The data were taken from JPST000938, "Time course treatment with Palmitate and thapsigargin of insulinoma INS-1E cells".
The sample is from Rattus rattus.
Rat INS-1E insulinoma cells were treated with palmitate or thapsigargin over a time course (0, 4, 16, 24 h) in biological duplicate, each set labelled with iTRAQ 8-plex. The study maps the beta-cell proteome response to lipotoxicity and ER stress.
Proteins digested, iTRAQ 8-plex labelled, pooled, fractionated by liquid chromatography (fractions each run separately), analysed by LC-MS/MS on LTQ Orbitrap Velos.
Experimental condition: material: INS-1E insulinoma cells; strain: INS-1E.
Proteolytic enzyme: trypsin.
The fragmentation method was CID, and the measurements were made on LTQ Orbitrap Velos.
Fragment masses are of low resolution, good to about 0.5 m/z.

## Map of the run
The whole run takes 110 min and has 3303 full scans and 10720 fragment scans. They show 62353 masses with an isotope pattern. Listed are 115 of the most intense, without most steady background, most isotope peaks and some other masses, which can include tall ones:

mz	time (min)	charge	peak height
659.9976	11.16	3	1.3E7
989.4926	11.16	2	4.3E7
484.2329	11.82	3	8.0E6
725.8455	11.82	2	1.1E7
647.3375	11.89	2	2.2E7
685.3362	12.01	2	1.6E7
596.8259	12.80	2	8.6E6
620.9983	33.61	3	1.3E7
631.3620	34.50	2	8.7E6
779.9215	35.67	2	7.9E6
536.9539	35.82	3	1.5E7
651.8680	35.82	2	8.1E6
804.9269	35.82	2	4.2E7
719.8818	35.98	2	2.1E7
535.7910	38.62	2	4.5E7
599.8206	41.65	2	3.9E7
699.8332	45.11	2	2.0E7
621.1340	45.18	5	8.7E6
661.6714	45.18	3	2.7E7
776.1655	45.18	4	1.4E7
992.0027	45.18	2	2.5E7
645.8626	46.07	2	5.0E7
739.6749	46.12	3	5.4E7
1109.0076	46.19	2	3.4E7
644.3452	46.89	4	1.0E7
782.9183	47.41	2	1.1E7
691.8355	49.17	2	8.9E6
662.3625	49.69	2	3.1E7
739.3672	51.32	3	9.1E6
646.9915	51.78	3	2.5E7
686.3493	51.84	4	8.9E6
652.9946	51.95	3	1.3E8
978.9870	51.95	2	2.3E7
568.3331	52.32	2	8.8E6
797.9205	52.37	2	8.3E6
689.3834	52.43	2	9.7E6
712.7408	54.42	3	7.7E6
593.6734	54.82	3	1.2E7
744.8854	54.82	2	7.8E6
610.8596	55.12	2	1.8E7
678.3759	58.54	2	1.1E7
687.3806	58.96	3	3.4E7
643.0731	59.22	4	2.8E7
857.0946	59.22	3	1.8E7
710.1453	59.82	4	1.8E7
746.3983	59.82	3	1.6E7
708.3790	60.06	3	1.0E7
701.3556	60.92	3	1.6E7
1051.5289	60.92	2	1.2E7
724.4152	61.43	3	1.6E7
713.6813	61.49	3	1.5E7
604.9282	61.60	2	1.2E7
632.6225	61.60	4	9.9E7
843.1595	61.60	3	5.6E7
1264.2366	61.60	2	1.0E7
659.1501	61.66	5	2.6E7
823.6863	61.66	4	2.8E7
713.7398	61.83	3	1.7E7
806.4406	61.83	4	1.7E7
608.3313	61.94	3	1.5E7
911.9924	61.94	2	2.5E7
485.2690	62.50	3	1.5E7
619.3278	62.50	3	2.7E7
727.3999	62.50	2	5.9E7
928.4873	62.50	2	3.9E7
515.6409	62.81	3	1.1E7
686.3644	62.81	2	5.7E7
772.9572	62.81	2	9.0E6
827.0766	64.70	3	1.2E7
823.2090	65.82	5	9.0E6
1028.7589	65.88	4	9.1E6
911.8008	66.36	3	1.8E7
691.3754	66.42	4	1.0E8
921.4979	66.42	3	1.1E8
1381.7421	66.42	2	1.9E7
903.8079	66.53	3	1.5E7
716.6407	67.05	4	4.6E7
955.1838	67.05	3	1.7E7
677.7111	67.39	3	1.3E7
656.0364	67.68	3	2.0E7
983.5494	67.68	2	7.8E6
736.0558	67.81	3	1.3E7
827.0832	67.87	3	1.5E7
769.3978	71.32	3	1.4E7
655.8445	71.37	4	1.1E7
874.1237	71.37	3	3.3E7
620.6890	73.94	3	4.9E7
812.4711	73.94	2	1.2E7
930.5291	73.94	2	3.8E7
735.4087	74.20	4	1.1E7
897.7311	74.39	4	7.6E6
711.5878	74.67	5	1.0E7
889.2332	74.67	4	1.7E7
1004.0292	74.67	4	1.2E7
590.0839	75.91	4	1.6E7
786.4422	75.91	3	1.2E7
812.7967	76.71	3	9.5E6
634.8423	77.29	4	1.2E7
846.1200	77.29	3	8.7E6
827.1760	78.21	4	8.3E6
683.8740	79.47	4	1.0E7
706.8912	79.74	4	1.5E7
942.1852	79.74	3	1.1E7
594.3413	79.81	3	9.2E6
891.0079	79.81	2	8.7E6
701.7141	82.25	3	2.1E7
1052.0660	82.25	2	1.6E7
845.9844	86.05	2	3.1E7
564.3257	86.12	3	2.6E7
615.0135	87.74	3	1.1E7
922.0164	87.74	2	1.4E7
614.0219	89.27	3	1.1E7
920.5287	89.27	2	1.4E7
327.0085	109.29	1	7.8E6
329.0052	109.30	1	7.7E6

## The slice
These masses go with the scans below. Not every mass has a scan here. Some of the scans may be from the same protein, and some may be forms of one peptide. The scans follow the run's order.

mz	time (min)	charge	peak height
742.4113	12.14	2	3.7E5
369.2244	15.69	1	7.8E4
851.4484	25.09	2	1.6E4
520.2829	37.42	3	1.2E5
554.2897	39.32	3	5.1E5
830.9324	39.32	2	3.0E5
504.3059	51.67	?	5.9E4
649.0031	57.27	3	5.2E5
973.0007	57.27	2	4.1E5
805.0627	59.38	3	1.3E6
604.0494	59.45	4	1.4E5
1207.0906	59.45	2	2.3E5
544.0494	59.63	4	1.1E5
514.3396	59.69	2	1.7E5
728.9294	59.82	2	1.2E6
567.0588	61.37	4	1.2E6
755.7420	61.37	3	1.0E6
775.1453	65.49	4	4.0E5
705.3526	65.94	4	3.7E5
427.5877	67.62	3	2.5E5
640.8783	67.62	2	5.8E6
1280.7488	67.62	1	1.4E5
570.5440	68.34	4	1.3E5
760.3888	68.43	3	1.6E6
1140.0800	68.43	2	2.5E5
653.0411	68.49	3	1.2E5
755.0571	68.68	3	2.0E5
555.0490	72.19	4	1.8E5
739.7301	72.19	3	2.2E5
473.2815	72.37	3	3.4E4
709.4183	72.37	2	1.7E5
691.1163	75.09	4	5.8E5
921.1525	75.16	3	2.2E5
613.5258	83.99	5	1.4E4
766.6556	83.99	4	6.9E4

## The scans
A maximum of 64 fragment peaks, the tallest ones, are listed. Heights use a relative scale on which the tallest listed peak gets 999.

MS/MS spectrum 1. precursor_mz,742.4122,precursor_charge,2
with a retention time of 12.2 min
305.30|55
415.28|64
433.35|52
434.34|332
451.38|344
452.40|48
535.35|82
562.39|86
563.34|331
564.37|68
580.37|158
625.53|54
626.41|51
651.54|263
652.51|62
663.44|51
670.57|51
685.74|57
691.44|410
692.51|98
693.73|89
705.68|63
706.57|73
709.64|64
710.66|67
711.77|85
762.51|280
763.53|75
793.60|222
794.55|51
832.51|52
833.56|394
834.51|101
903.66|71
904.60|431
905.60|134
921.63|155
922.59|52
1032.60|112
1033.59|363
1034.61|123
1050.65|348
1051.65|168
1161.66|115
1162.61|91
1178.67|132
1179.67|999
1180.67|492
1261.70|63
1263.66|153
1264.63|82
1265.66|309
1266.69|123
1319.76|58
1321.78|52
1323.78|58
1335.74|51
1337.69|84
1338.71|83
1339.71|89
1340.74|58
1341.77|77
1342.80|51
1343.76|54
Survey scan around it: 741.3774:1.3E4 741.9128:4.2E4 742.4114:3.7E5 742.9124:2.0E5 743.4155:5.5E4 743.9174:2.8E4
Peak identities: y1-H2O = 433.35 | b1 = 434.34 | y1 = 451.38 | y1 iso1 = 452.40 | a2 = 535.35 | y2-H2O = 562.39 | b2 = 563.34 | b2 iso1 = 564.37 | y2 = 580.37 | y3 = 651.54 | y3 iso1 = 652.51 | a3 = 663.44 | b3 = 691.44 | b3 iso1 = 692.51 | b4 = 762.51 | b4 iso1 = 763.53 | y5 = 793.60 | y5 iso1 = 794.55 | b5 = 833.56 | b5 iso1 = 834.51 | y6-H2O = 903.66 | b6 = 904.60 | b6 iso1 = 905.60 | y6 = 921.63 | y6 iso1 = 922.59 | y7-H2O = 1032.60 | b7 = 1033.59 | b7 iso1 = 1034.61 | y7 = 1050.65 | y7 iso1 = 1051.65
Best candidate: [iTRAQ8plex]-EEQAAAEK[iTRAQ8plex], probability 99%
From: Small ribosomal subunit protein uS2 (Rpsa, P38983, Rattus norvegicus)

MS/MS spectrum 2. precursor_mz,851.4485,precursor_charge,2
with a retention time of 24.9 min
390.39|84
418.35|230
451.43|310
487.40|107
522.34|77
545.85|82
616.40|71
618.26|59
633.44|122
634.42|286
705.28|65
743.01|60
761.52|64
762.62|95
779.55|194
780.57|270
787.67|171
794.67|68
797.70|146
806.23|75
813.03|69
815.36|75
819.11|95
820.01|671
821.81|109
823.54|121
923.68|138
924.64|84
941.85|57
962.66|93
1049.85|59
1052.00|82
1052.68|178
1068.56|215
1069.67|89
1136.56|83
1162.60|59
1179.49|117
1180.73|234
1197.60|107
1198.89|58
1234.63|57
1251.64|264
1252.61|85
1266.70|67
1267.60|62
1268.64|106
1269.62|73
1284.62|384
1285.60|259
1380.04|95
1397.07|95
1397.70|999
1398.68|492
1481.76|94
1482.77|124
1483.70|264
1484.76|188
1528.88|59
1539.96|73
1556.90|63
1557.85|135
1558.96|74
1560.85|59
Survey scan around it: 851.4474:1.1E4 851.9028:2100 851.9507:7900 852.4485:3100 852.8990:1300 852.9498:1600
Peak identities: a1 = 390.39 | b1 = 418.35 | y1 = 451.43 | b2-H2O = 487.40 | y2 = 522.34 | b3-H2O = 616.40 | y3-NH3 = 633.44 | b3 = 634.42 | y4-H2O = 761.52 | y4 = 779.55 | b6 = 1052.68 | y6 = 1068.56 | y6 iso1 = 1069.67 | b7-H2O = 1162.60 | y7 = 1197.60 | b8-NH3 = 1234.63 | b8 = 1251.64 | b8 iso1 = 1252.61 | y8-H2O = 1266.70 | y8 = 1284.62 | y8 iso1 = 1285.60
Best candidate: [iTRAQ8plex]-LSEC[Carbamidomethyl]EEQAK[iTRAQ8plex], probability 99%
From: Staphylococcal nuclease domain-containing protein 1 (Snd1, Q66X93, Rattus norvegicus)

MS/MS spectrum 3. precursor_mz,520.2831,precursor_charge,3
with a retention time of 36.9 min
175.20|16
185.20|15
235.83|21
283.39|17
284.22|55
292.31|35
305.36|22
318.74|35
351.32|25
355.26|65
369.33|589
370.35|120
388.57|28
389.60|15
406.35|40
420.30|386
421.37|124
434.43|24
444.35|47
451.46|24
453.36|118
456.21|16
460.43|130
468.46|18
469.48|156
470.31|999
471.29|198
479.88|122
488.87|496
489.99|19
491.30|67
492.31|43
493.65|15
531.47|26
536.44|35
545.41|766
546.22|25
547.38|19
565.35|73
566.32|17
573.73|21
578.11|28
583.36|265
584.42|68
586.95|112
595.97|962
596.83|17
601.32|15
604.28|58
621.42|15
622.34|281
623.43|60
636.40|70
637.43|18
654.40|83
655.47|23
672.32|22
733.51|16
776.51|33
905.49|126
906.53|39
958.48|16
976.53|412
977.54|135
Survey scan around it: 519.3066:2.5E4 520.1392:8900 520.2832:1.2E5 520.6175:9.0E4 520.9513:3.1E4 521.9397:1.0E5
Peak identities: y1 = 175.20 | y4^2+ = 235.83 | y5^2+ = 292.31 | y6-H2O^2+ = 318.74 | y3 = 369.33 | y3 iso1 = 370.35 | b1 = 406.35 | b6-H2O^2+ = 444.35 | b6^2+ or y4-NH3 = 453.36 | y9-H2O^2+ = 460.43 | y9^2+ = 469.48 | y4 = 470.31 | y4 iso1 = 471.29 | b7-H2O^2+ = 479.88 | b7^2+ = 488.87 | b8-H2O^2+ = 536.44 | b8^2+ = 545.41 | y5-H2O = 565.35 | y5-H2O iso1 = 566.32 | y5 = 583.36 | y5 iso1 = 584.42 | b9-H2O^2+ = 586.95 | b9^2+ = 595.97 | b3-H2O = 604.28 | b3 = 622.34 | b3 iso1 = 623.43 | y6 = 654.40 | y6 iso1 = 655.47 | b5 = 776.51 | b6 = 905.49 | b6 iso1 = 906.53 | b7 = 976.53 | b7 iso1 = 977.54
Best candidate: [iTRAQ8plex]-TDTPGEAITPPR, probability 99%
From: LRP chaperone MESD (Mesd, Q5U2R7, Rattus norvegicus)

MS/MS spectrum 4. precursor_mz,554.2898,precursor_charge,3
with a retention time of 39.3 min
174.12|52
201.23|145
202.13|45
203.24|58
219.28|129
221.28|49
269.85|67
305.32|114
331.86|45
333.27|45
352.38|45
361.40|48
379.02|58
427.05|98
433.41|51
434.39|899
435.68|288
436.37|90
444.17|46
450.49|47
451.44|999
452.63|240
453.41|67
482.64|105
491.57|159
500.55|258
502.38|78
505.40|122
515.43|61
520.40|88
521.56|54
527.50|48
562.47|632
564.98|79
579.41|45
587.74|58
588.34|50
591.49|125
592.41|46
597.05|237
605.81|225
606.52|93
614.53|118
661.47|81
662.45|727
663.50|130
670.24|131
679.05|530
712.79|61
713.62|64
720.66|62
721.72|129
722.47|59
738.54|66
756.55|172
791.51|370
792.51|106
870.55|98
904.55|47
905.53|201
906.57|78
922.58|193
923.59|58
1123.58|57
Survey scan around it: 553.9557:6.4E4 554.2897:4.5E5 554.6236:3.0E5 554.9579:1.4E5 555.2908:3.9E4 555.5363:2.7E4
Peak identities: y2^2+ = 269.85 | y4-H2O^2+ = 427.05 | y1-H2O = 433.41 | b1 = 434.39 | y4^2+ = 435.68 | y1 = 451.44 | y1 iso1 = 452.63 | y5-H2O^2+ = 491.57 | y5^2+ = 500.55 | a2 = 505.40 | b2-H2O = 515.43 | y2-H2O = 520.40 | b6^2+ = 562.47 | y6^2+ = 564.98 | b7-H2O^2+ = 597.05 | y7^2+ = 614.53 | b3 = 662.45 | b3 iso1 = 663.50 | y3-H2O = 738.54 | y3 = 756.55 | b4 = 791.51 | b4 iso1 = 792.51 | y4 = 870.55 | b5 = 905.53 | b5 iso1 = 906.57 | b6 = 1123.58
Best candidate: [iTRAQ8plex]-EVEENW[Dioxidation]SK[iTRAQ8plex], probability 90%
From: E3 ubiquitin-protein ligase UBR4 (Ubr4, Q2TL32, Rattus norvegicus)

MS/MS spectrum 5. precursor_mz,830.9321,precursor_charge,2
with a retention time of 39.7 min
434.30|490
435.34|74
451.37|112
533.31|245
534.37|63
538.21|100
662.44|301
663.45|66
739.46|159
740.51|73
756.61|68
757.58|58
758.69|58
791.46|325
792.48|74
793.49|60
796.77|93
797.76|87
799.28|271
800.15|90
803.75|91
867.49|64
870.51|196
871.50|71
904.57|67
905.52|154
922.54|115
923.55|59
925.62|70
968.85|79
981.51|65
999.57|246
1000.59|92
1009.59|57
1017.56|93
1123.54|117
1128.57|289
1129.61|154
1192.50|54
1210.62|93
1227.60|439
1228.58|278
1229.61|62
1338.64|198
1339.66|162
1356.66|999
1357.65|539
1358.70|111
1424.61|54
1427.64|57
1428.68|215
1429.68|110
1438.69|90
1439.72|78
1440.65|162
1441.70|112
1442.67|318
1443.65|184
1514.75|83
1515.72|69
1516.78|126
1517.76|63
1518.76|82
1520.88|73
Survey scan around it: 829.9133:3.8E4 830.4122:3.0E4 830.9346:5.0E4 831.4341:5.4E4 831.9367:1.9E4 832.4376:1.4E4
Same neutral mass as scan 4, at another charge and at about the same time. Shared peaks include that scan's b1, b3, b4, b5, b6, y1, y3 and y4.
Peak identities: b1 = 434.30 | b1 iso1 = 435.34 | y1 = 451.37 | b2 = 533.31 | b2 iso1 = 534.37 | b3 = 662.44 | b3 iso1 = 663.45 | y3-NH3 = 739.46 | y3-NH3 iso1 = 740.51 | y3 = 756.61 | b4 = 791.46 | b4 iso1 = 792.48 | y4 = 870.51 | y4 iso1 = 871.50 | b5 = 905.52 | y5-H2O = 981.51 | y5 = 999.57 | y5 iso1 = 1000.59 | b6 = 1123.54 | y6 = 1128.57 | y6 iso1 = 1129.61 | b7-H2O = 1192.50 | b7 = 1210.62 | y7 = 1227.60 | y7 iso1 = 1228.58
Best candidate: [iTRAQ8plex]-EVEENW[Dioxidation]SK[iTRAQ8plex], probability 90%
From: E3 ubiquitin-protein ligase UBR4 (Ubr4, Q2TL32, Rattus norvegicus)

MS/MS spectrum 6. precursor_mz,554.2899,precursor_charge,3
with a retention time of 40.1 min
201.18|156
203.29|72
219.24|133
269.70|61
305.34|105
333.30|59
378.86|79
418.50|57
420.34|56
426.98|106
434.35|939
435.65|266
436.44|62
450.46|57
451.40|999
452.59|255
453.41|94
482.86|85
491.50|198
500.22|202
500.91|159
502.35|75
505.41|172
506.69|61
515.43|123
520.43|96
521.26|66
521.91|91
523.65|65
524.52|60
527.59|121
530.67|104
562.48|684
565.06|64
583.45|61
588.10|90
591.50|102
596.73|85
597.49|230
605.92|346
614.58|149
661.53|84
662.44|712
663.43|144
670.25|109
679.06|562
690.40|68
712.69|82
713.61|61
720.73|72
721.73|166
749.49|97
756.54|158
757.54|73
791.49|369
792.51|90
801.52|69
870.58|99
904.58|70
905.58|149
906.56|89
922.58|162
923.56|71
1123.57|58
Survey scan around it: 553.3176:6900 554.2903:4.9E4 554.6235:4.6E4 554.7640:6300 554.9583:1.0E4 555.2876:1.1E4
The same precursor as scan 4. The peaks in common include scan 4's b6^2+, y1, y2^2+, y3, y4, y5^2+, y6^2+ and y7^2+.
Peak identities: y2^2+ = 269.70 | y3^2+ = 378.86 | y4-H2O^2+ = 426.98 | b1 = 434.35 | y1 = 451.40 | y1 iso1 = 452.59 | y5-H2O^2+ = 491.50 | y5^2+ = 500.22 | a2 = 505.41 | b2-H2O = 515.43 | y2-H2O = 520.43 | b6^2+ = 562.48 | y6^2+ = 565.06 | b7^2+ = 605.92 | y7^2+ = 614.58 | b3 = 662.44 | b3 iso1 = 663.43 | y3 = 756.54 | y3 iso1 = 757.54 | b4 = 791.49 | b4 iso1 = 792.51 | y4 = 870.58 | b5 = 905.58 | b5 iso1 = 906.56 | b6 = 1123.57
Best candidate: [iTRAQ8plex]-EVEENW[Dioxidation]SK[iTRAQ8plex], probability 90%
From: E3 ubiquitin-protein ligase UBR4 (Ubr4, Q2TL32, Rattus norvegicus)

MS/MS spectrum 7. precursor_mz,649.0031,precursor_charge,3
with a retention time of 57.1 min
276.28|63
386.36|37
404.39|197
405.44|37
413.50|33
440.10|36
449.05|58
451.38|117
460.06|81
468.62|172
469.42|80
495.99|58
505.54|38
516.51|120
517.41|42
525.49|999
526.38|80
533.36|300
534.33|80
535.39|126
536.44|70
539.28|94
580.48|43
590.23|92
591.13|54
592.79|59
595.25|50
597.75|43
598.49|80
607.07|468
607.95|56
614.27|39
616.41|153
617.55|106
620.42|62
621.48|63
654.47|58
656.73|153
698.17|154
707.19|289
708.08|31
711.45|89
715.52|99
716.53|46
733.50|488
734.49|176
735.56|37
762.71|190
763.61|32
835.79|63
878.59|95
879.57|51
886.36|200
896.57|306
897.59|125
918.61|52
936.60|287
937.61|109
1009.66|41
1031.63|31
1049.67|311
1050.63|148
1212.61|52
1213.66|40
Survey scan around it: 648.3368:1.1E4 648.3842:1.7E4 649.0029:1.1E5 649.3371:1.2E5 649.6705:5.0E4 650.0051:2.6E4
Peak identities: y2 = 276.28 | y3-H2O = 386.36 | y3 = 404.39 | y3 iso1 = 405.44 | y7^2+ = 449.05 | y8^2+ = 505.54 | b7-H2O^2+ = 516.51 | b7^2+ = 525.49 | y4 = 533.36 | y4 iso1 = 534.33 | b2 = 539.28 | b8^2+ = 607.07 | y5-H2O = 616.41 | b3 = 654.47 | b9^2+ = 656.73 | b10-H2O^2+ = 698.17 | b10^2+ = 707.19 | b4 = 711.45 | y6-H2O = 715.52 | y6 = 733.50 | y6 iso1 = 734.49 | b11-H2O^2+ = 762.71 | y7-H2O = 878.59 | b13^2+ = 886.36 | y7 = 896.57 | y7 iso1 = 897.59 | b6-H2O = 918.61 | b6 = 936.60 | b6 iso1 = 937.61 | y8 = 1009.66 | b7-H2O = 1031.63 | b7 = 1049.67 | b7 iso1 = 1050.63 | b8 = 1212.61 | b8 iso1 = 1213.66
Best candidate: [iTRAQ8plex]-YADGPQLYVTEQTR, probability 99%
From: Engulfment and cell motility 2 (Elmo2, A0A8I6G6K9, Rattus norvegicus)

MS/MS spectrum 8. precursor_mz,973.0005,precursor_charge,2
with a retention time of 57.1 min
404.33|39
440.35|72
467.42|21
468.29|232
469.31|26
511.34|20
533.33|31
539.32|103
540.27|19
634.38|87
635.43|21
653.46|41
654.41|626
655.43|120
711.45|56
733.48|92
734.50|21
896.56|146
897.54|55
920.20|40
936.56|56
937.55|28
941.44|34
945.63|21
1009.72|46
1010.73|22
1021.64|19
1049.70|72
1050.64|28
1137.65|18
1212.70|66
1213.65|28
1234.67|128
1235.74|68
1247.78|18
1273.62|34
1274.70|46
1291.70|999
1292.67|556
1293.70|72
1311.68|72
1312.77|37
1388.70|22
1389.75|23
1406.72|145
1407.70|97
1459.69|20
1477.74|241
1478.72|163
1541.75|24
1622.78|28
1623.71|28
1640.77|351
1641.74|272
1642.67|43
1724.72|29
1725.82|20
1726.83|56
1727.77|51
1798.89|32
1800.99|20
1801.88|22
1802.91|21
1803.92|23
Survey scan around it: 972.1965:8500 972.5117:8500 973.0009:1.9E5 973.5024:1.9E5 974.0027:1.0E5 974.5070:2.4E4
Same neutral mass as scan 7, at another charge and at about the same time. Shared peaks include that scan's b6, b7, b8, y3, y4, y6, y7 and y8.
Peak identities: y3 = 404.33 | a1 = 440.35 | b1 = 468.29 | b1 iso1 = 469.31 | a2 = 511.34 | y4 = 533.33 | b2 = 539.32 | b2 iso1 = 540.27 | y5 = 634.38 | y5 iso1 = 635.43 | b3 = 654.41 | b3 iso1 = 655.43 | b4 = 711.45 | y6 = 733.48 | y6 iso1 = 734.50 | y7 = 896.56 | y7 iso1 = 897.54 | b6 = 936.56 | b6 iso1 = 937.55 | y8 = 1009.72 | y8 iso1 = 1010.73 | a7 = 1021.64 | b7 = 1049.70 | b7 iso1 = 1050.64 | y9 = 1137.65 | b8 = 1212.70 | b8 iso1 = 1213.65 | y10 = 1234.67 | y10 iso1 = 1235.74 | y11-H2O = 1273.62 | y11-NH3 = 1274.70 | y11 = 1291.70 | y11 iso1 = 1292.67 | b9 = 1311.68 | b9 iso1 = 1312.77 | y12-H2O = 1388.70 | y12-NH3 = 1389.75 | y12 = 1406.72 | y12 iso1 = 1407.70 | y13-H2O = 1459.69 | y13 = 1477.74 | y13 iso1 = 1478.72 | b11 = 1541.75
Best candidate: [iTRAQ8plex]-YADGPQLYVTEQTR, probability 99%
From: Engulfment and cell motility 2 (Elmo2, A0A8I6G6K9, Rattus norvegicus)

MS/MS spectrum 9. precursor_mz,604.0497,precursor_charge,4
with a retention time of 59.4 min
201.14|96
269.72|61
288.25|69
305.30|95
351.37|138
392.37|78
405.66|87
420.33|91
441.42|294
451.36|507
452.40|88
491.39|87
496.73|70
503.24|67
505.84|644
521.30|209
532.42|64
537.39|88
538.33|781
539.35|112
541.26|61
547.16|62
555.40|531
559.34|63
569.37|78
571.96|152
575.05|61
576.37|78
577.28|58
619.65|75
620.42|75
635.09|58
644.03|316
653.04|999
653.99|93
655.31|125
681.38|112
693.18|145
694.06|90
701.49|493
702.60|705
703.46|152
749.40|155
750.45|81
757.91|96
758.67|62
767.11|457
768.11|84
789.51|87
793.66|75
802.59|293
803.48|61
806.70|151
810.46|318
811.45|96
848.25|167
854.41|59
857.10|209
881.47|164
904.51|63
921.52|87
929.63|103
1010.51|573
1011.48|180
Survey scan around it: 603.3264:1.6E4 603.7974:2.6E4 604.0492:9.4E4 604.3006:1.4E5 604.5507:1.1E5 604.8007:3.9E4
Peak identities: y2^2+ = 269.72 | y3^2+ = 351.37 | b1 = 392.37 | b5^2+ = 441.42 | y1 = 451.36 | y1 iso1 = 452.40 | b6^2+ = 505.84 | b2 = 521.30 | y2 = 538.33 | y2 iso1 = 539.35 | b7^2+ = 555.40 | b8-H2O^2+ = 575.05 | y8-H2O^2+ = 644.03 | y8^2+ = 653.04 | b3 = 681.38 | y3 = 701.49 | y9^2+ = 702.60 | y10^2+ = 767.11 | y11-H2O^2+ = 793.66 | y4 or y11^2+ = 802.59 | b11^2+ = 806.70 | b4 = 810.46 | b4 iso1 = 811.45 | b12^2+ = 857.10 | b5 = 881.47 | b13-H2O^2+ = 929.63 | b6 = 1010.51
Best candidate: [iTRAQ8plex]-SEC[Carbamidomethyl]EAEVGW[Dioxidation]NLTYSK[iTRAQ8plex], probability 85%
From: StAR-related lipid transfer domain containing 10 (Stard10, Q5BJN1, Rattus norvegicus)

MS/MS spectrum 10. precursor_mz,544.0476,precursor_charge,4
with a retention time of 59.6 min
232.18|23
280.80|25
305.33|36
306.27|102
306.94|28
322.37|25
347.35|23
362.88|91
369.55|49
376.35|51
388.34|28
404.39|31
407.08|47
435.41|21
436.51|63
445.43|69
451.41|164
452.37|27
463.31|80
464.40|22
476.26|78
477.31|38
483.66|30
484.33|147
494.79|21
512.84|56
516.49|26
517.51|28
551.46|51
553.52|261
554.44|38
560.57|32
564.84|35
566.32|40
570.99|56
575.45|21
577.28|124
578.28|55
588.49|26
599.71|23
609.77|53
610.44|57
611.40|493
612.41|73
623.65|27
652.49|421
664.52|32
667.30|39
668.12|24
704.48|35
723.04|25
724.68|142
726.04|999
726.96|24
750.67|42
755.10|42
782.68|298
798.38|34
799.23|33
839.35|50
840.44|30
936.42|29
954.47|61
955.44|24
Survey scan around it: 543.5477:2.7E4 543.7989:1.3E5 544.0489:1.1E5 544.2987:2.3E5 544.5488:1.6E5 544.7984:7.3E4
Peak identities: y2 = 232.18 | y6^2+ = 362.88 | b1 = 376.35 | b2 = 463.31 | b2 iso1 = 464.40 | y4 = 476.26 | b5^2+ = 553.52 | y5 = 577.28 | y5 iso1 = 578.28 | y7 = 839.35 | y7 iso1 = 840.44 | y8 = 954.47 | y8 iso1 = 955.44
Best candidate: [iTRAQ8plex]-ASPLK[iTRAQ8plex]LDDFTEDGR as its M+1 isotope, probability 90%

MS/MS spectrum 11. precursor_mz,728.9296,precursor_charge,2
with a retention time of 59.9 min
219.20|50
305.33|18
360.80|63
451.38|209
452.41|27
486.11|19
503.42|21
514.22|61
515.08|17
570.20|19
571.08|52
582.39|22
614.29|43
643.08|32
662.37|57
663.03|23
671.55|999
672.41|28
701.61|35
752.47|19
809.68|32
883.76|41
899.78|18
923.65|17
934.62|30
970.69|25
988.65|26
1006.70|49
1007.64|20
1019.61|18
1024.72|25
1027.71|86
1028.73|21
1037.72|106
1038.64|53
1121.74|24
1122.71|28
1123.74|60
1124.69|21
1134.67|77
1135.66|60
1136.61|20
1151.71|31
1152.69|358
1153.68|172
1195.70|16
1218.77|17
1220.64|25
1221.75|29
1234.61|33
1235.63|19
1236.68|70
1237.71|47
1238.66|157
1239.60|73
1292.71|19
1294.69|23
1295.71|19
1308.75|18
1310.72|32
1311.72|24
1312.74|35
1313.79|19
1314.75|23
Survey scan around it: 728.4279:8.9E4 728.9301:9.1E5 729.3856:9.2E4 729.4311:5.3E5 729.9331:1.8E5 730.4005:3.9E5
Peak identities: none
Best candidate: unidentified

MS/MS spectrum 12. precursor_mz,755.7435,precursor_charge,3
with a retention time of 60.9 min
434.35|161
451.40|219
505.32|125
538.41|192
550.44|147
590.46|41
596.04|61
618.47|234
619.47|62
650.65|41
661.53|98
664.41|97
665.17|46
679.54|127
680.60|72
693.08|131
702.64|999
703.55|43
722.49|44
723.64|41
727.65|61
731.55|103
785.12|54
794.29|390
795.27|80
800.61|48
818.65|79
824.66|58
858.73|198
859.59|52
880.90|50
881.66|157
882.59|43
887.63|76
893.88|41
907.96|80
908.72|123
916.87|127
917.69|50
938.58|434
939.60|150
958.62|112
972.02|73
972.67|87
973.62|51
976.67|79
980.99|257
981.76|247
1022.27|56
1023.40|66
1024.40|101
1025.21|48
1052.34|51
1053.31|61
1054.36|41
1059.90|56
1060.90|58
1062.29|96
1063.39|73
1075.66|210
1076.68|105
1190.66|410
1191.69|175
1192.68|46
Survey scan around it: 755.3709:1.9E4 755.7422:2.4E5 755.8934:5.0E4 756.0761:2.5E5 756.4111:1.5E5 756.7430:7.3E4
Peak identities: b1 = 434.35 | y1 = 451.40 | b2 = 505.32 | b8^2+ or y7^2+ = 538.41 | y2 = 550.44 | a3 = 590.46 | b3 = 618.47 | b3 iso1 = 619.47 | y3-H2O = 661.53 | b10^2+ = 664.41 | y3 = 679.54 | y3 iso1 = 680.60 | b11^2+ = 693.08 | b4 = 731.55 | b13^2+ = 794.29 | b5-H2O = 800.61 | b5 = 818.65 | y13^2+ = 824.66 | b14^2+ = 858.73 | b6-H2O = 887.63 | y15^2+ = 916.87 | y6 = 938.58 | y6 iso1 = 939.60 | b7-H2O = 958.62 | b7 = 976.67 | y7 or b8 = 1075.66 | y8 = 1190.66 | y8 iso1 = 1191.69
Best candidate: [iTRAQ8plex]-EALLSSAVDHGSDEVK[iTRAQ8plex], probability 99%
From: T-complex protein 1 subunit beta (Cct2, Q5XIM9, Rattus norvegicus)

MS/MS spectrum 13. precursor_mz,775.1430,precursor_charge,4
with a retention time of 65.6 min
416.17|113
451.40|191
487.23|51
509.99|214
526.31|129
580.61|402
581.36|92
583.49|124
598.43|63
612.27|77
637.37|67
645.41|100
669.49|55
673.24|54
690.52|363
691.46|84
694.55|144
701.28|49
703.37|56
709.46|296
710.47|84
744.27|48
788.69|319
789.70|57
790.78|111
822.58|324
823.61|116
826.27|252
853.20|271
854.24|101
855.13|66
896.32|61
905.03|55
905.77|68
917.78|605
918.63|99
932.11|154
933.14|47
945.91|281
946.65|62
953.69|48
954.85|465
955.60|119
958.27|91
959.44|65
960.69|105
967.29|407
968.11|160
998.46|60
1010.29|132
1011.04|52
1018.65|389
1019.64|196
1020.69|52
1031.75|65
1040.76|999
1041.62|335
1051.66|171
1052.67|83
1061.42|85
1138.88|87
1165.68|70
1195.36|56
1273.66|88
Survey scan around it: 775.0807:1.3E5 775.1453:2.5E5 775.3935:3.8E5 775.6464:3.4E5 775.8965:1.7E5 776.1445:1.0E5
Peak identities: y1 = 451.40 | y6^2+ = 509.99 | y2 = 580.61 | y7^2+ = 583.49 | b8^2+ = 690.52 | y3 = 709.46 | y3 iso1 = 710.47 | b10^2+ = 788.69 | y4 = 822.58 | y4 iso1 = 823.61 | y18^3+ = 826.27 | b11^2+ = 853.20 | b12^2+ = 917.78 | b13-H2O^2+ = 958.27 | b13^2+ = 967.29 | y6 = 1018.65 | y6 iso1 = 1019.64 | b14^2+ = 1040.76 | b16^2+ = 1138.88 | y7 = 1165.68 | b17^2+ = 1195.36
Best candidate: [iTRAQ8plex]-VW[Dioxidation]AHYEEQPVEEVM[Oxidation]PVLEEK[iTRAQ8plex], probability 80%
From: Staphylococcal nuclease domain-containing protein 1 (Snd1, Q66X93, Rattus norvegicus), if the peptide is right

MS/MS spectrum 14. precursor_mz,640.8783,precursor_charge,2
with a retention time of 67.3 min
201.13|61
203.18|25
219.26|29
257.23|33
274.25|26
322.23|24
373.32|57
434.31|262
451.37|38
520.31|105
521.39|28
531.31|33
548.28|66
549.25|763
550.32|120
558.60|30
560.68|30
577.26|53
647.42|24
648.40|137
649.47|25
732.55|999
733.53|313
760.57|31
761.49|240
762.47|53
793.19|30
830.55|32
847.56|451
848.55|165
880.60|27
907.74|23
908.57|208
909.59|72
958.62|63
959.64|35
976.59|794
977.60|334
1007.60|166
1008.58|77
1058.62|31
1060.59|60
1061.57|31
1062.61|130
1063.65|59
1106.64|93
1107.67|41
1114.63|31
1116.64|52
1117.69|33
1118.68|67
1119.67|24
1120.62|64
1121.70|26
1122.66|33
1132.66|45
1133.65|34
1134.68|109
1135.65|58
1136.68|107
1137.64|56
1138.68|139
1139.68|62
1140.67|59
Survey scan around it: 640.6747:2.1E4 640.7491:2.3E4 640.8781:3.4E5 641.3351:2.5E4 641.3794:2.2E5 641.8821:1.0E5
Peak identities: y2-NH3 = 257.23 | y2 = 274.25 | y3 = 373.32 | b1 = 434.31 | y4 = 520.31 | b2-H2O = 531.31 | b2 = 549.25 | b2 iso1 = 550.32 | b3 = 648.40 | b3 iso1 = 649.47 | y6 = 732.55 | y6 iso1 = 733.53 | b4 = 761.49 | b4 iso1 = 762.47 | y7-NH3 = 830.55 | y7 = 847.56 | y7 iso1 = 848.55 | a5 = 880.60 | b5 = 908.57 | b5 iso1 = 909.59 | b6 = 1007.60 | b6 iso1 = 1008.58 | b7 = 1106.64 | b7 iso1 = 1107.67
Best candidate: [iTRAQ8plex]-EDVLFVVR, probability 99%
From: Sortilin-related VPS10 domain containing receptor 2 (Sorcs2, D3ZW09, Rattus norvegicus)

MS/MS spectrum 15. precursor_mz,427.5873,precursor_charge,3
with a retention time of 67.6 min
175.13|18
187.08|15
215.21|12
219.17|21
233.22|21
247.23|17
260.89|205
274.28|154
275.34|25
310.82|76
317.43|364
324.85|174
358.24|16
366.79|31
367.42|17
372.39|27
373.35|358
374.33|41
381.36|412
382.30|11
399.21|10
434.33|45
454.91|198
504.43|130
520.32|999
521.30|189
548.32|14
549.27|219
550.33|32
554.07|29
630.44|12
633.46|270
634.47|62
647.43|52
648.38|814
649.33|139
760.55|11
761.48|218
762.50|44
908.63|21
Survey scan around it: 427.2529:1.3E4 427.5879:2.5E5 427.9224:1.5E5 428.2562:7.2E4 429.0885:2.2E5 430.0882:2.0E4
Same neutral mass as scan 14, in a different charge state and at about the same time. Shared peaks include that scan's b1, b2, b3, b4, b5, y2, y3 and y4.
Peak identities: y1 = 175.13 | y4^2+ = 260.89 | y2 = 274.28 | y5^2+ = 317.43 | b3^2+ = 324.85 | y6^2+ = 366.79 | b4-H2O^2+ = 372.39 | y3 = 373.35 | y3 iso1 = 374.33 | b4^2+ = 381.36 | b1 = 434.33 | b5^2+ = 454.91 | b6^2+ = 504.43 | y4 = 520.32 | b2 = 549.27 | b2 iso1 = 550.33 | b7^2+ = 554.07 | y5 = 633.46 | y5 iso1 = 634.47 | b3 = 648.38 | b3 iso1 = 649.33 | b4 = 761.48 | b4 iso1 = 762.50 | b5 = 908.63
Best candidate: [iTRAQ8plex]-EDVLFVVR, probability 99%
From: Sortilin-related VPS10 domain containing receptor 2 (Sorcs2, D3ZW09, Rattus norvegicus)

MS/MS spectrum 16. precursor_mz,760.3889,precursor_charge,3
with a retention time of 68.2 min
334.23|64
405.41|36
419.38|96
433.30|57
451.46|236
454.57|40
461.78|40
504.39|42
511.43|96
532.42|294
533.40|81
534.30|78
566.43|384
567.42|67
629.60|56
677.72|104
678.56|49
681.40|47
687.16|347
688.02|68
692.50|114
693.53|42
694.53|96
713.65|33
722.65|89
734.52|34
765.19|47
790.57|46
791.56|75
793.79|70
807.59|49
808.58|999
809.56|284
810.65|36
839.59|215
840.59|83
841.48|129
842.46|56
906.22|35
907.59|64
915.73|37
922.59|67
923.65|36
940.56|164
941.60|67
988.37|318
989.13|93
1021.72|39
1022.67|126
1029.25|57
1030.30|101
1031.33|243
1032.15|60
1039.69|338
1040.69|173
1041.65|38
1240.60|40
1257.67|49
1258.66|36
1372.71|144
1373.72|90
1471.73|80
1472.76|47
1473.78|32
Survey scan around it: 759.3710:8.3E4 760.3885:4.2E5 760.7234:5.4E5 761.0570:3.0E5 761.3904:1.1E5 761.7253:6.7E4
Peak identities: b1 = 419.38 | y1 = 451.46 | y6^2+ = 454.57 | a2 = 504.39 | b2 = 532.42 | b2 iso1 = 533.40 | y2 = 566.43 | y2 iso1 = 567.42 | b7^2+ = 629.60 | b8^2+ = 687.16 | b3 = 692.50 | b3 iso1 = 693.53 | y3 = 694.53 | y4-NH3 = 734.52 | b10^2+ = 765.19 | y5-H2O = 790.57 | y5-NH3 = 791.56 | y5 = 808.58 | y5 iso1 = 809.56 | b4 = 839.59 | b4 iso1 = 840.59 | b13-H2O^2+ = 906.22 | y6 = 907.59 | b5 = 940.56 | b5 iso1 = 941.60 | b6-H2O = 1021.72 | y7 = 1022.67 | b6 = 1039.69 | b6 iso1 = 1040.69 | b7 = 1257.67 | b7 iso1 = 1258.66 | b8 = 1372.71 | b8 iso1 = 1373.72 | b9 = 1471.73 | b9 iso1 = 1472.76
Best candidate: [iTRAQ8plex]-NIC[Carbamidomethyl]FTVW[Dioxidation]DVGGQDK[iTRAQ8plex], probability 90%
From: ADP-ribosylation factor 5 (Arf5, P84083, Rattus norvegicus) (or a close relative)

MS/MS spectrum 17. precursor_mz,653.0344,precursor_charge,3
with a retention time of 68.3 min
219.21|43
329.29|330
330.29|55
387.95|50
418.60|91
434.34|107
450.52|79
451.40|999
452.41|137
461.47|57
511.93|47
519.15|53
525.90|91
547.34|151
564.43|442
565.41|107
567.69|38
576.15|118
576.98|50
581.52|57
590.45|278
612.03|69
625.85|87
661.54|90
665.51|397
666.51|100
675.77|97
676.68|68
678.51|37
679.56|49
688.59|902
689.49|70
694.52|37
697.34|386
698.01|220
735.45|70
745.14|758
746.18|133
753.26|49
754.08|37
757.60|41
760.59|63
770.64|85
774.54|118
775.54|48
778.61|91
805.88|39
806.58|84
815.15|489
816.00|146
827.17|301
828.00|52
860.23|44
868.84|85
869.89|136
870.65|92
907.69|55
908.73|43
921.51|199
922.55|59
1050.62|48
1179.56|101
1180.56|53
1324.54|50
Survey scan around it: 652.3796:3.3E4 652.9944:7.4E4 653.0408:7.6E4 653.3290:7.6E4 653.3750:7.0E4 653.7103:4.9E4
Peak identities: b1 = 434.34 | y1 = 451.40 | y1 iso1 = 452.41 | b5^2+ = 461.47 | y6^2+ = 519.15 | b6^2+ = 525.90 | b2 = 547.34 | y2 = 564.43 | y2 iso1 = 565.41 | b7-H2O^2+ = 581.52 | b7^2+ = 590.45 | b3 = 661.54 | y3 = 665.51 | y3 iso1 = 666.51 | b9-H2O^2+ = 688.59 | b9^2+ = 697.34 | b10-H2O^2+ = 745.14 | y4-H2O = 760.59 | b4 = 774.54 | b4 iso1 = 775.54 | y4 = 778.61 | y5 = 907.69 | b5 = 921.51 | b5 iso1 = 922.55 | b6 = 1050.62 | b7 = 1179.56 | b7 iso1 = 1180.56
Best candidate: [iTRAQ8plex]-EINLM[Oxidation]EELTLK[iTRAQ8plex], probability 90%
From: Probable ATP-dependent RNA helicase DDX6 (Ddx6, D3ZD73, Rattus norvegicus)

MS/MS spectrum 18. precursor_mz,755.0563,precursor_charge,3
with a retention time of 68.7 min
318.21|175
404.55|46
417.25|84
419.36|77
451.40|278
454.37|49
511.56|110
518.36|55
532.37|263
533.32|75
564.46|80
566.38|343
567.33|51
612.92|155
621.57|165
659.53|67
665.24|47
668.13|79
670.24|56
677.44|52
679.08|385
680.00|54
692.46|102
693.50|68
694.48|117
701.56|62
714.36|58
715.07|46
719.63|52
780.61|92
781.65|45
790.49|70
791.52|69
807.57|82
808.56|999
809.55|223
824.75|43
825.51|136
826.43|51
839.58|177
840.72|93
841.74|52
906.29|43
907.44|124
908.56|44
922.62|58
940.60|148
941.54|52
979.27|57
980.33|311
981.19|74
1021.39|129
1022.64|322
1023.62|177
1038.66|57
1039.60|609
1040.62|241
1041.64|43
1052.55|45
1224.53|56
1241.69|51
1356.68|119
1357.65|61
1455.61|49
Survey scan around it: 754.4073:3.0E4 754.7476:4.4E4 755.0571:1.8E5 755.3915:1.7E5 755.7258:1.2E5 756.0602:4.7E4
Against scan 16, the neutral mass is about 16.00 Da lighter. Shared peaks include that scan's b5, b6, y1, y2, y3, y5, y6^2+ and y7. Shifted by that mass, divided by the ion's charge: scan 16's b7 to 1241.69, b7^2+ to 621.57, b8 to 1356.68, b8^2+ to 679.08.
Peak identities: b1 = 419.36 | y1 = 451.40 | y6^2+ = 454.37 | b2 = 532.37 | b2 iso1 = 533.32 | y2 = 566.38 | y2 iso1 = 567.33 | y8^2+ = 612.92 | b7^2+ = 621.57 | y3-NH3 = 677.44 | b8^2+ = 679.08 | b3 = 692.46 | y3 = 694.48 | y5-H2O = 790.49 | y5 = 808.56 | y5 iso1 = 809.55 | b4 = 839.58 | b4 iso1 = 840.72 | b5-H2O = 922.62 | b5 = 940.60 | b5 iso1 = 941.54 | y7 = 1022.64 | y7 iso1 = 1023.62 | b6 = 1039.60 | b6 iso1 = 1040.62 | b7 = 1241.69 | b8 = 1356.68 | b8 iso1 = 1357.65
Best candidate: [iTRAQ8plex]-NIC[Carbamidomethyl]FTVW[Oxidation]DVGGQDK[iTRAQ8plex], probability 75%
From: ADP-ribosylation factor 5 (Arf5, P84083, Rattus norvegicus) (or a close relative), if the peptide is right

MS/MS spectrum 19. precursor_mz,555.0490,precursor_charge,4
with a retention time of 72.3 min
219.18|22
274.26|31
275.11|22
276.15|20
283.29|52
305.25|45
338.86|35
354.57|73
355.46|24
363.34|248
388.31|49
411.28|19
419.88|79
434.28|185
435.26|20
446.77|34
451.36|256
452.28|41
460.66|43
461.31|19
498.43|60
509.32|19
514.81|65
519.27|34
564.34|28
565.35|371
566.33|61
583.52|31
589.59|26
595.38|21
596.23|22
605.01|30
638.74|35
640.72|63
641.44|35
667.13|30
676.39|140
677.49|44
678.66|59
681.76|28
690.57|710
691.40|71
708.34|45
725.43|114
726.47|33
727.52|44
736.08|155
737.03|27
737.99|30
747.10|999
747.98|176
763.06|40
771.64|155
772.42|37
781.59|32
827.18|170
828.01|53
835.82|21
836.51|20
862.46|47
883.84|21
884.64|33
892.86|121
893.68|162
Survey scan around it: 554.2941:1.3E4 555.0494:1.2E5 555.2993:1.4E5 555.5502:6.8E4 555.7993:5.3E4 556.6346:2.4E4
Peak identities: y3^2+ = 363.34 | b1 = 434.28 | b1 iso1 = 435.26 | y1 = 451.36 | y1 iso1 = 452.28 | y2 = 565.35 | y2 iso1 = 566.33 | y7^2+ = 605.01 | b3 = 676.39 | b3 iso1 = 677.49 | b9^2+ = 690.57 | y3-NH3 = 708.34 | y3 = 725.43 | y3 iso1 = 726.47 | y9^2+ = 736.08 | b10^2+ = 747.10 | y10^2+ = 771.64 | b11^2+ or y11-H2O^2+ = 827.18 | b5 = 862.46 | y12^2+ = 892.86
Best candidate: [iTRAQ8plex]-ELEADFRDVLC[Carbamidomethyl]NK[iTRAQ8plex], probability 99%
From: Conserved oligomeric Golgi complex subunit 4 (Cog4, A6IZ72, Rattus norvegicus)

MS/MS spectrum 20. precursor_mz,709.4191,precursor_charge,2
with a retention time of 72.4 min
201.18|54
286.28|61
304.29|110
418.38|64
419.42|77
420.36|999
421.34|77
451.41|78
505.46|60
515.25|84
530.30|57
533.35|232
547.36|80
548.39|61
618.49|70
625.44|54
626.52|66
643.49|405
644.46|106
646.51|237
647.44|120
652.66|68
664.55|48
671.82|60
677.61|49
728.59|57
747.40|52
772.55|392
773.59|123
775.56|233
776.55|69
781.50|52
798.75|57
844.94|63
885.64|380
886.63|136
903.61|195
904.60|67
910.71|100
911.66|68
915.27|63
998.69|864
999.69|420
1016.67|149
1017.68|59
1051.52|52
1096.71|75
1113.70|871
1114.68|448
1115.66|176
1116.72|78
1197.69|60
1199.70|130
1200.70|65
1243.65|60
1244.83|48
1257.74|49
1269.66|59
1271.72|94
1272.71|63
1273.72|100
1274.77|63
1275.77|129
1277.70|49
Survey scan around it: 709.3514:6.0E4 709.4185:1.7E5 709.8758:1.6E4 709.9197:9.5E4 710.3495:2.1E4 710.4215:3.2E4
Peak identities: y2-NH3 = 286.28 | b1 = 420.36 | b1 iso1 = 421.34 | a2 = 505.46 | y4 or b2-H2O = 515.25 | b2 = 533.35 | a3 = 618.49 | y5-H2O = 625.44 | y5-NH3 = 626.52 | y5 = 643.49 | y5 iso1 = 644.46 | b3 = 646.51 | b3 iso1 = 647.44 | y6 = 772.55 | y6 iso1 = 773.59 | b4 = 775.56 | b4 iso1 = 776.55 | y7 = 885.64 | y7 iso1 = 886.63 | b5 = 903.61 | b5 iso1 = 904.60 | y8 = 998.69 | y8 iso1 = 999.69 | b6 = 1016.67 | b6 iso1 = 1017.68
Best candidate: [iTRAQ8plex]-DLLEQLVQR, probability 99%
From: Protein Atg16l2 (Atg16l2, D4A9M7, Rattus norvegicus)

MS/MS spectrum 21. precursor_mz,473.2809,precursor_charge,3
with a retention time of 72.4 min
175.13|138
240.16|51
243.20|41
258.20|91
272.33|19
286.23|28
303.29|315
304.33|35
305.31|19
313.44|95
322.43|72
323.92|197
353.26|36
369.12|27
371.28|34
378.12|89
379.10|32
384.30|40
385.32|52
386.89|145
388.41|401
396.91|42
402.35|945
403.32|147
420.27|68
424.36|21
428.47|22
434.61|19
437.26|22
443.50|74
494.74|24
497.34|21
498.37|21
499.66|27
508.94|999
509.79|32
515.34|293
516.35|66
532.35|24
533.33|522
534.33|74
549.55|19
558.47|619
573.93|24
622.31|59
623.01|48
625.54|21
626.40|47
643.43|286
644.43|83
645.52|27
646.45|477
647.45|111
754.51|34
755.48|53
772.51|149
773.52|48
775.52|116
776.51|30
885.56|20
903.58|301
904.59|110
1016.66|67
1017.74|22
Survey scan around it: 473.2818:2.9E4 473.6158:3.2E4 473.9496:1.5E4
The same neutral mass as scan 20, at another charge and at about the same time. Recurring here: scan 20's b1, b2, b3, b4, b5, b6, y5 and y6.
Peak identities: y1 = 175.13 | y4^2+ = 258.20 | y2-NH3 = 286.23 | y2 = 303.29 | y5^2+ = 322.43 | b3^2+ = 323.92 | y3-H2O = 384.30 | y3-NH3 = 385.32 | y6^2+ = 386.89 | b4^2+ = 388.41 | y3 = 402.35 | y3 iso1 = 403.32 | b1 = 420.27 | b6^2+ = 508.94 | y4 = 515.34 | y4 iso1 = 516.35 | b2 = 533.33 | b2 iso1 = 534.33 | b7^2+ = 558.47 | y5-NH3 = 626.40 | y5 = 643.43 | y5 iso1 = 644.43 | b3 = 646.45 | b3 iso1 = 647.45 | y6-H2O = 754.51 | y6-NH3 = 755.48 | y6 = 772.51 | y6 iso1 = 773.52 | b4 = 775.52 | b4 iso1 = 776.51 | b5 = 903.58 | b5 iso1 = 904.59 | b6 = 1016.66 | b6 iso1 = 1017.74
Best candidate: [iTRAQ8plex]-DLLEQLVQR, probability 99%
From: Protein Atg16l2 (Atg16l2, D4A9M7, Rattus norvegicus)

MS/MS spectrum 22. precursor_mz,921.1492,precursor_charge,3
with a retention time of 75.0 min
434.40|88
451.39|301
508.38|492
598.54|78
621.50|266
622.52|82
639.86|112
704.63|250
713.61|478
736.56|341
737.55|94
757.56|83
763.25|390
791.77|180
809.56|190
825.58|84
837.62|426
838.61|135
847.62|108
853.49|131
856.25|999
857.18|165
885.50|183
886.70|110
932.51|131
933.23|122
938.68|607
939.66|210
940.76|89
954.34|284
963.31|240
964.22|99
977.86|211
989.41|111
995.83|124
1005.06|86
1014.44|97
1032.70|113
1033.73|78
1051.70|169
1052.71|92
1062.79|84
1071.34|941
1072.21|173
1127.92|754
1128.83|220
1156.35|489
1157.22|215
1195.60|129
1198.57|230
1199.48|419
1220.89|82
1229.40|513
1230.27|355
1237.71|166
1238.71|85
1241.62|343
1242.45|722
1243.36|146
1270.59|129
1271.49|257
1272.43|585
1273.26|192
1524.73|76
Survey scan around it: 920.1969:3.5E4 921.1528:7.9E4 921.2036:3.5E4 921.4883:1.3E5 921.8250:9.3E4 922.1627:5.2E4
Peak identities: y1-NH3 = 434.40 | y1 = 451.39 | y2 = 508.38 | b7^2+ = 598.54 | y3 = 621.50 | y3 iso1 = 622.52 | b9-H2O^2+ = 704.63 | b9^2+ = 713.61 | y4 = 736.56 | y4 iso1 = 737.55 | b4 = 757.56 | b10^2+ = 763.25 | b11^2+ = 791.77 | y5 = 837.62 | y5 iso1 = 838.61 | b12^2+ = 856.25 | b5 = 885.50 | b5 iso1 = 886.70 | y6 = 938.68 | y6 iso1 = 939.66 | b14^2+ = 963.31 | b6 = 1032.70 | y7 = 1051.70 | b16^2+ = 1071.34 | b17^2+ = 1127.92 | b18^2+ = 1156.35 | b7 = 1195.60 | y9 = 1237.71 | y9 iso1 = 1238.71 | b10 = 1524.73
Best candidate: [iTRAQ8plex]-HTDVQFYTEVGEITTDLGK[iTRAQ8plex], probability 99%
From: FACT complex subunit (Supt16h, D4A4J0, Rattus norvegicus)

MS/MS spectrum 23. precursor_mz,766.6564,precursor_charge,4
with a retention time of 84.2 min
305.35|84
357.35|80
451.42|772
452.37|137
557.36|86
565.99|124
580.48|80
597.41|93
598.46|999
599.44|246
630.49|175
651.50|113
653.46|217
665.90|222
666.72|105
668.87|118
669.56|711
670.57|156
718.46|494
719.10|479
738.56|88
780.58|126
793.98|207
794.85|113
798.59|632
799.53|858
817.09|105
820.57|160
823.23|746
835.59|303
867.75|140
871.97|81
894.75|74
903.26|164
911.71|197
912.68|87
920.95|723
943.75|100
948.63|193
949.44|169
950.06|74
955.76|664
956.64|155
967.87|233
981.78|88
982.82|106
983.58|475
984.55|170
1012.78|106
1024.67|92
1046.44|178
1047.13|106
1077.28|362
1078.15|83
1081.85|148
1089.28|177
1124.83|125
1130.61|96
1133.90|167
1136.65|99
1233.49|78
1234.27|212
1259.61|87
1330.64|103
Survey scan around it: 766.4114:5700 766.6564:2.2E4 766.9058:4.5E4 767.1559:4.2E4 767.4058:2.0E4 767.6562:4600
Peak identities: y1 = 451.42 | y1 iso1 = 452.37 | y2-H2O = 580.48 | y2 = 598.46 | y2 iso1 = 599.44 | y3-H2O = 651.50 | b9^2+ = 665.90 | y3 = 669.56 | y3 iso1 = 670.57 | y4-H2O = 780.58 | y4 = 798.59 | b5 = 820.57 | y9^2+ = 867.75 | y10^2+ = 903.26 | y5 = 911.71 | y5 iso1 = 912.68 | b11^2+ = 955.76 | y11^2+ = 967.87 | b6 = 983.58 | b6 iso1 = 984.55 | b12^2+ = 1012.78 | b13^2+ = 1077.28 | b14-H2O^2+ = 1124.83 | b7 = 1130.61 | b14^2+ = 1133.90 | b16^2+ = 1233.49 | b8 = 1259.61 | b9 = 1330.64
Best candidate: [iTRAQ8plex]-AEEEGYFEAFK[iTRAQ8plex]NELEAFK[iTRAQ8plex], probability 99%
From: Hsp90 co-chaperone Cdc37-like 1 (Cdc37l1, Q5XIC3, Rattus norvegicus)

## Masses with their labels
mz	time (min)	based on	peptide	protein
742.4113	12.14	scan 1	[iTRAQ8plex]-EEQAAAEK[iTRAQ8plex]	Rpsa
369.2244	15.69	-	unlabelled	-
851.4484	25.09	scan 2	[iTRAQ8plex]-LSEC[Carbamidomethyl]EEQAK[iTRAQ8plex]	Snd1
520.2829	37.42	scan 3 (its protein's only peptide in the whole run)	[iTRAQ8plex]-TDTPGEAITPPR	Mesd (rests on one peptide)
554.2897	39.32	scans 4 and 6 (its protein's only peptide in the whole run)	[iTRAQ8plex]-EVEENW[Dioxidation]SK[iTRAQ8plex]	Ubr4 (rests on one peptide)
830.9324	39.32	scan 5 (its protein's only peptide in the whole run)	[iTRAQ8plex]-EVEENW[Dioxidation]SK[iTRAQ8plex]	Ubr4 (rests on one peptide)
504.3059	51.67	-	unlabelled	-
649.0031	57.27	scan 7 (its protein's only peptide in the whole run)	[iTRAQ8plex]-YADGPQLYVTEQTR	Elmo2 (rests on one peptide)
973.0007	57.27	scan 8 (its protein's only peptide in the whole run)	[iTRAQ8plex]-YADGPQLYVTEQTR	Elmo2 (rests on one peptide)
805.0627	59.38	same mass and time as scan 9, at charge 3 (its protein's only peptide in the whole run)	[iTRAQ8plex]-SEC[Carbamidomethyl]EAEVGW[Dioxidation]NLTYSK[iTRAQ8plex]	Stard10 (rests on one peptide)
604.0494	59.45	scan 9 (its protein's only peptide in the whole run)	[iTRAQ8plex]-SEC[Carbamidomethyl]EAEVGW[Dioxidation]NLTYSK[iTRAQ8plex]	Stard10 (rests on one peptide)
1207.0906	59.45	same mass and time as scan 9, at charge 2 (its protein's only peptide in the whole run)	[iTRAQ8plex]-SEC[Carbamidomethyl]EAEVGW[Dioxidation]NLTYSK[iTRAQ8plex]	Stard10 (rests on one peptide)
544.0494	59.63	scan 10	[iTRAQ8plex]-ASPLK[iTRAQ8plex]LDDFTEDGR as its M+1 isotope	-
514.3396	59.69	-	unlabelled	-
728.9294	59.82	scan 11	unlabelled	-
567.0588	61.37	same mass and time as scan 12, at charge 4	[iTRAQ8plex]-EALLSSAVDHGSDEVK[iTRAQ8plex]	Cct2
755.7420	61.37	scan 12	[iTRAQ8plex]-EALLSSAVDHGSDEVK[iTRAQ8plex]	Cct2
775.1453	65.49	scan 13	[iTRAQ8plex]-VW[Dioxidation]AHYEEQPVEEVM[Oxidation]PVLEEK[iTRAQ8plex] (uncertain)	Snd1, if the peptide is right
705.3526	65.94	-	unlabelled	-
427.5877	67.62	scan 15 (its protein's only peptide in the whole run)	[iTRAQ8plex]-EDVLFVVR	Sorcs2 (rests on one peptide)
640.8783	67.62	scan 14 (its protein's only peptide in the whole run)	[iTRAQ8plex]-EDVLFVVR	Sorcs2 (rests on one peptide)
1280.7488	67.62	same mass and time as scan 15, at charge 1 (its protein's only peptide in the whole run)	[iTRAQ8plex]-EDVLFVVR	Sorcs2 (rests on one peptide)
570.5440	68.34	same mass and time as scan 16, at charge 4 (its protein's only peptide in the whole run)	[iTRAQ8plex]-NIC[Carbamidomethyl]FTVW[Dioxidation]DVGGQDK[iTRAQ8plex]	Arf5 (or a close relative) (rests on one peptide)
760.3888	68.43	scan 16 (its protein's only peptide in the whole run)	[iTRAQ8plex]-NIC[Carbamidomethyl]FTVW[Dioxidation]DVGGQDK[iTRAQ8plex]	Arf5 (or a close relative) (rests on one peptide)
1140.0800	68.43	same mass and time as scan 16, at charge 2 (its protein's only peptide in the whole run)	[iTRAQ8plex]-NIC[Carbamidomethyl]FTVW[Dioxidation]DVGGQDK[iTRAQ8plex]	Arf5 (or a close relative) (rests on one peptide)
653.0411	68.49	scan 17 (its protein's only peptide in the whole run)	[iTRAQ8plex]-EINLM[Oxidation]EELTLK[iTRAQ8plex]	Ddx6 (rests on one peptide)
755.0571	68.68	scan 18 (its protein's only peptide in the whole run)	[iTRAQ8plex]-NIC[Carbamidomethyl]FTVW[Oxidation]DVGGQDK[iTRAQ8plex] (uncertain)	Arf5 (or a close relative), if the peptide is right (rests on one peptide)
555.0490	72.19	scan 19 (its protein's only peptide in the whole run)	[iTRAQ8plex]-ELEADFRDVLC[Carbamidomethyl]NK[iTRAQ8plex]	Cog4 (rests on one peptide)
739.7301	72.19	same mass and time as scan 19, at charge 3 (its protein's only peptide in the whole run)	[iTRAQ8plex]-ELEADFRDVLC[Carbamidomethyl]NK[iTRAQ8plex]	Cog4 (rests on one peptide)
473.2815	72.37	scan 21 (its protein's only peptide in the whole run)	[iTRAQ8plex]-DLLEQLVQR	Atg16l2 (rests on one peptide)
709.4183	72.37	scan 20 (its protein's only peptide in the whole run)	[iTRAQ8plex]-DLLEQLVQR	Atg16l2 (rests on one peptide)
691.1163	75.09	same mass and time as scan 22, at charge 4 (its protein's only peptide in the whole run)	[iTRAQ8plex]-HTDVQFYTEVGEITTDLGK[iTRAQ8plex]	Supt16h (rests on one peptide)
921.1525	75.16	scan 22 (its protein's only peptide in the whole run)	[iTRAQ8plex]-HTDVQFYTEVGEITTDLGK[iTRAQ8plex]	Supt16h (rests on one peptide)
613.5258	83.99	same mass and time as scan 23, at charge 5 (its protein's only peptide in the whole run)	[iTRAQ8plex]-AEEEGYFEAFK[iTRAQ8plex]NELEAFK[iTRAQ8plex]	Cdc37l1 (rests on one peptide)
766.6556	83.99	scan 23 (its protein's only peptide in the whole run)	[iTRAQ8plex]-AEEEGYFEAFK[iTRAQ8plex]NELEAFK[iTRAQ8plex]	Cdc37l1 (rests on one peptide)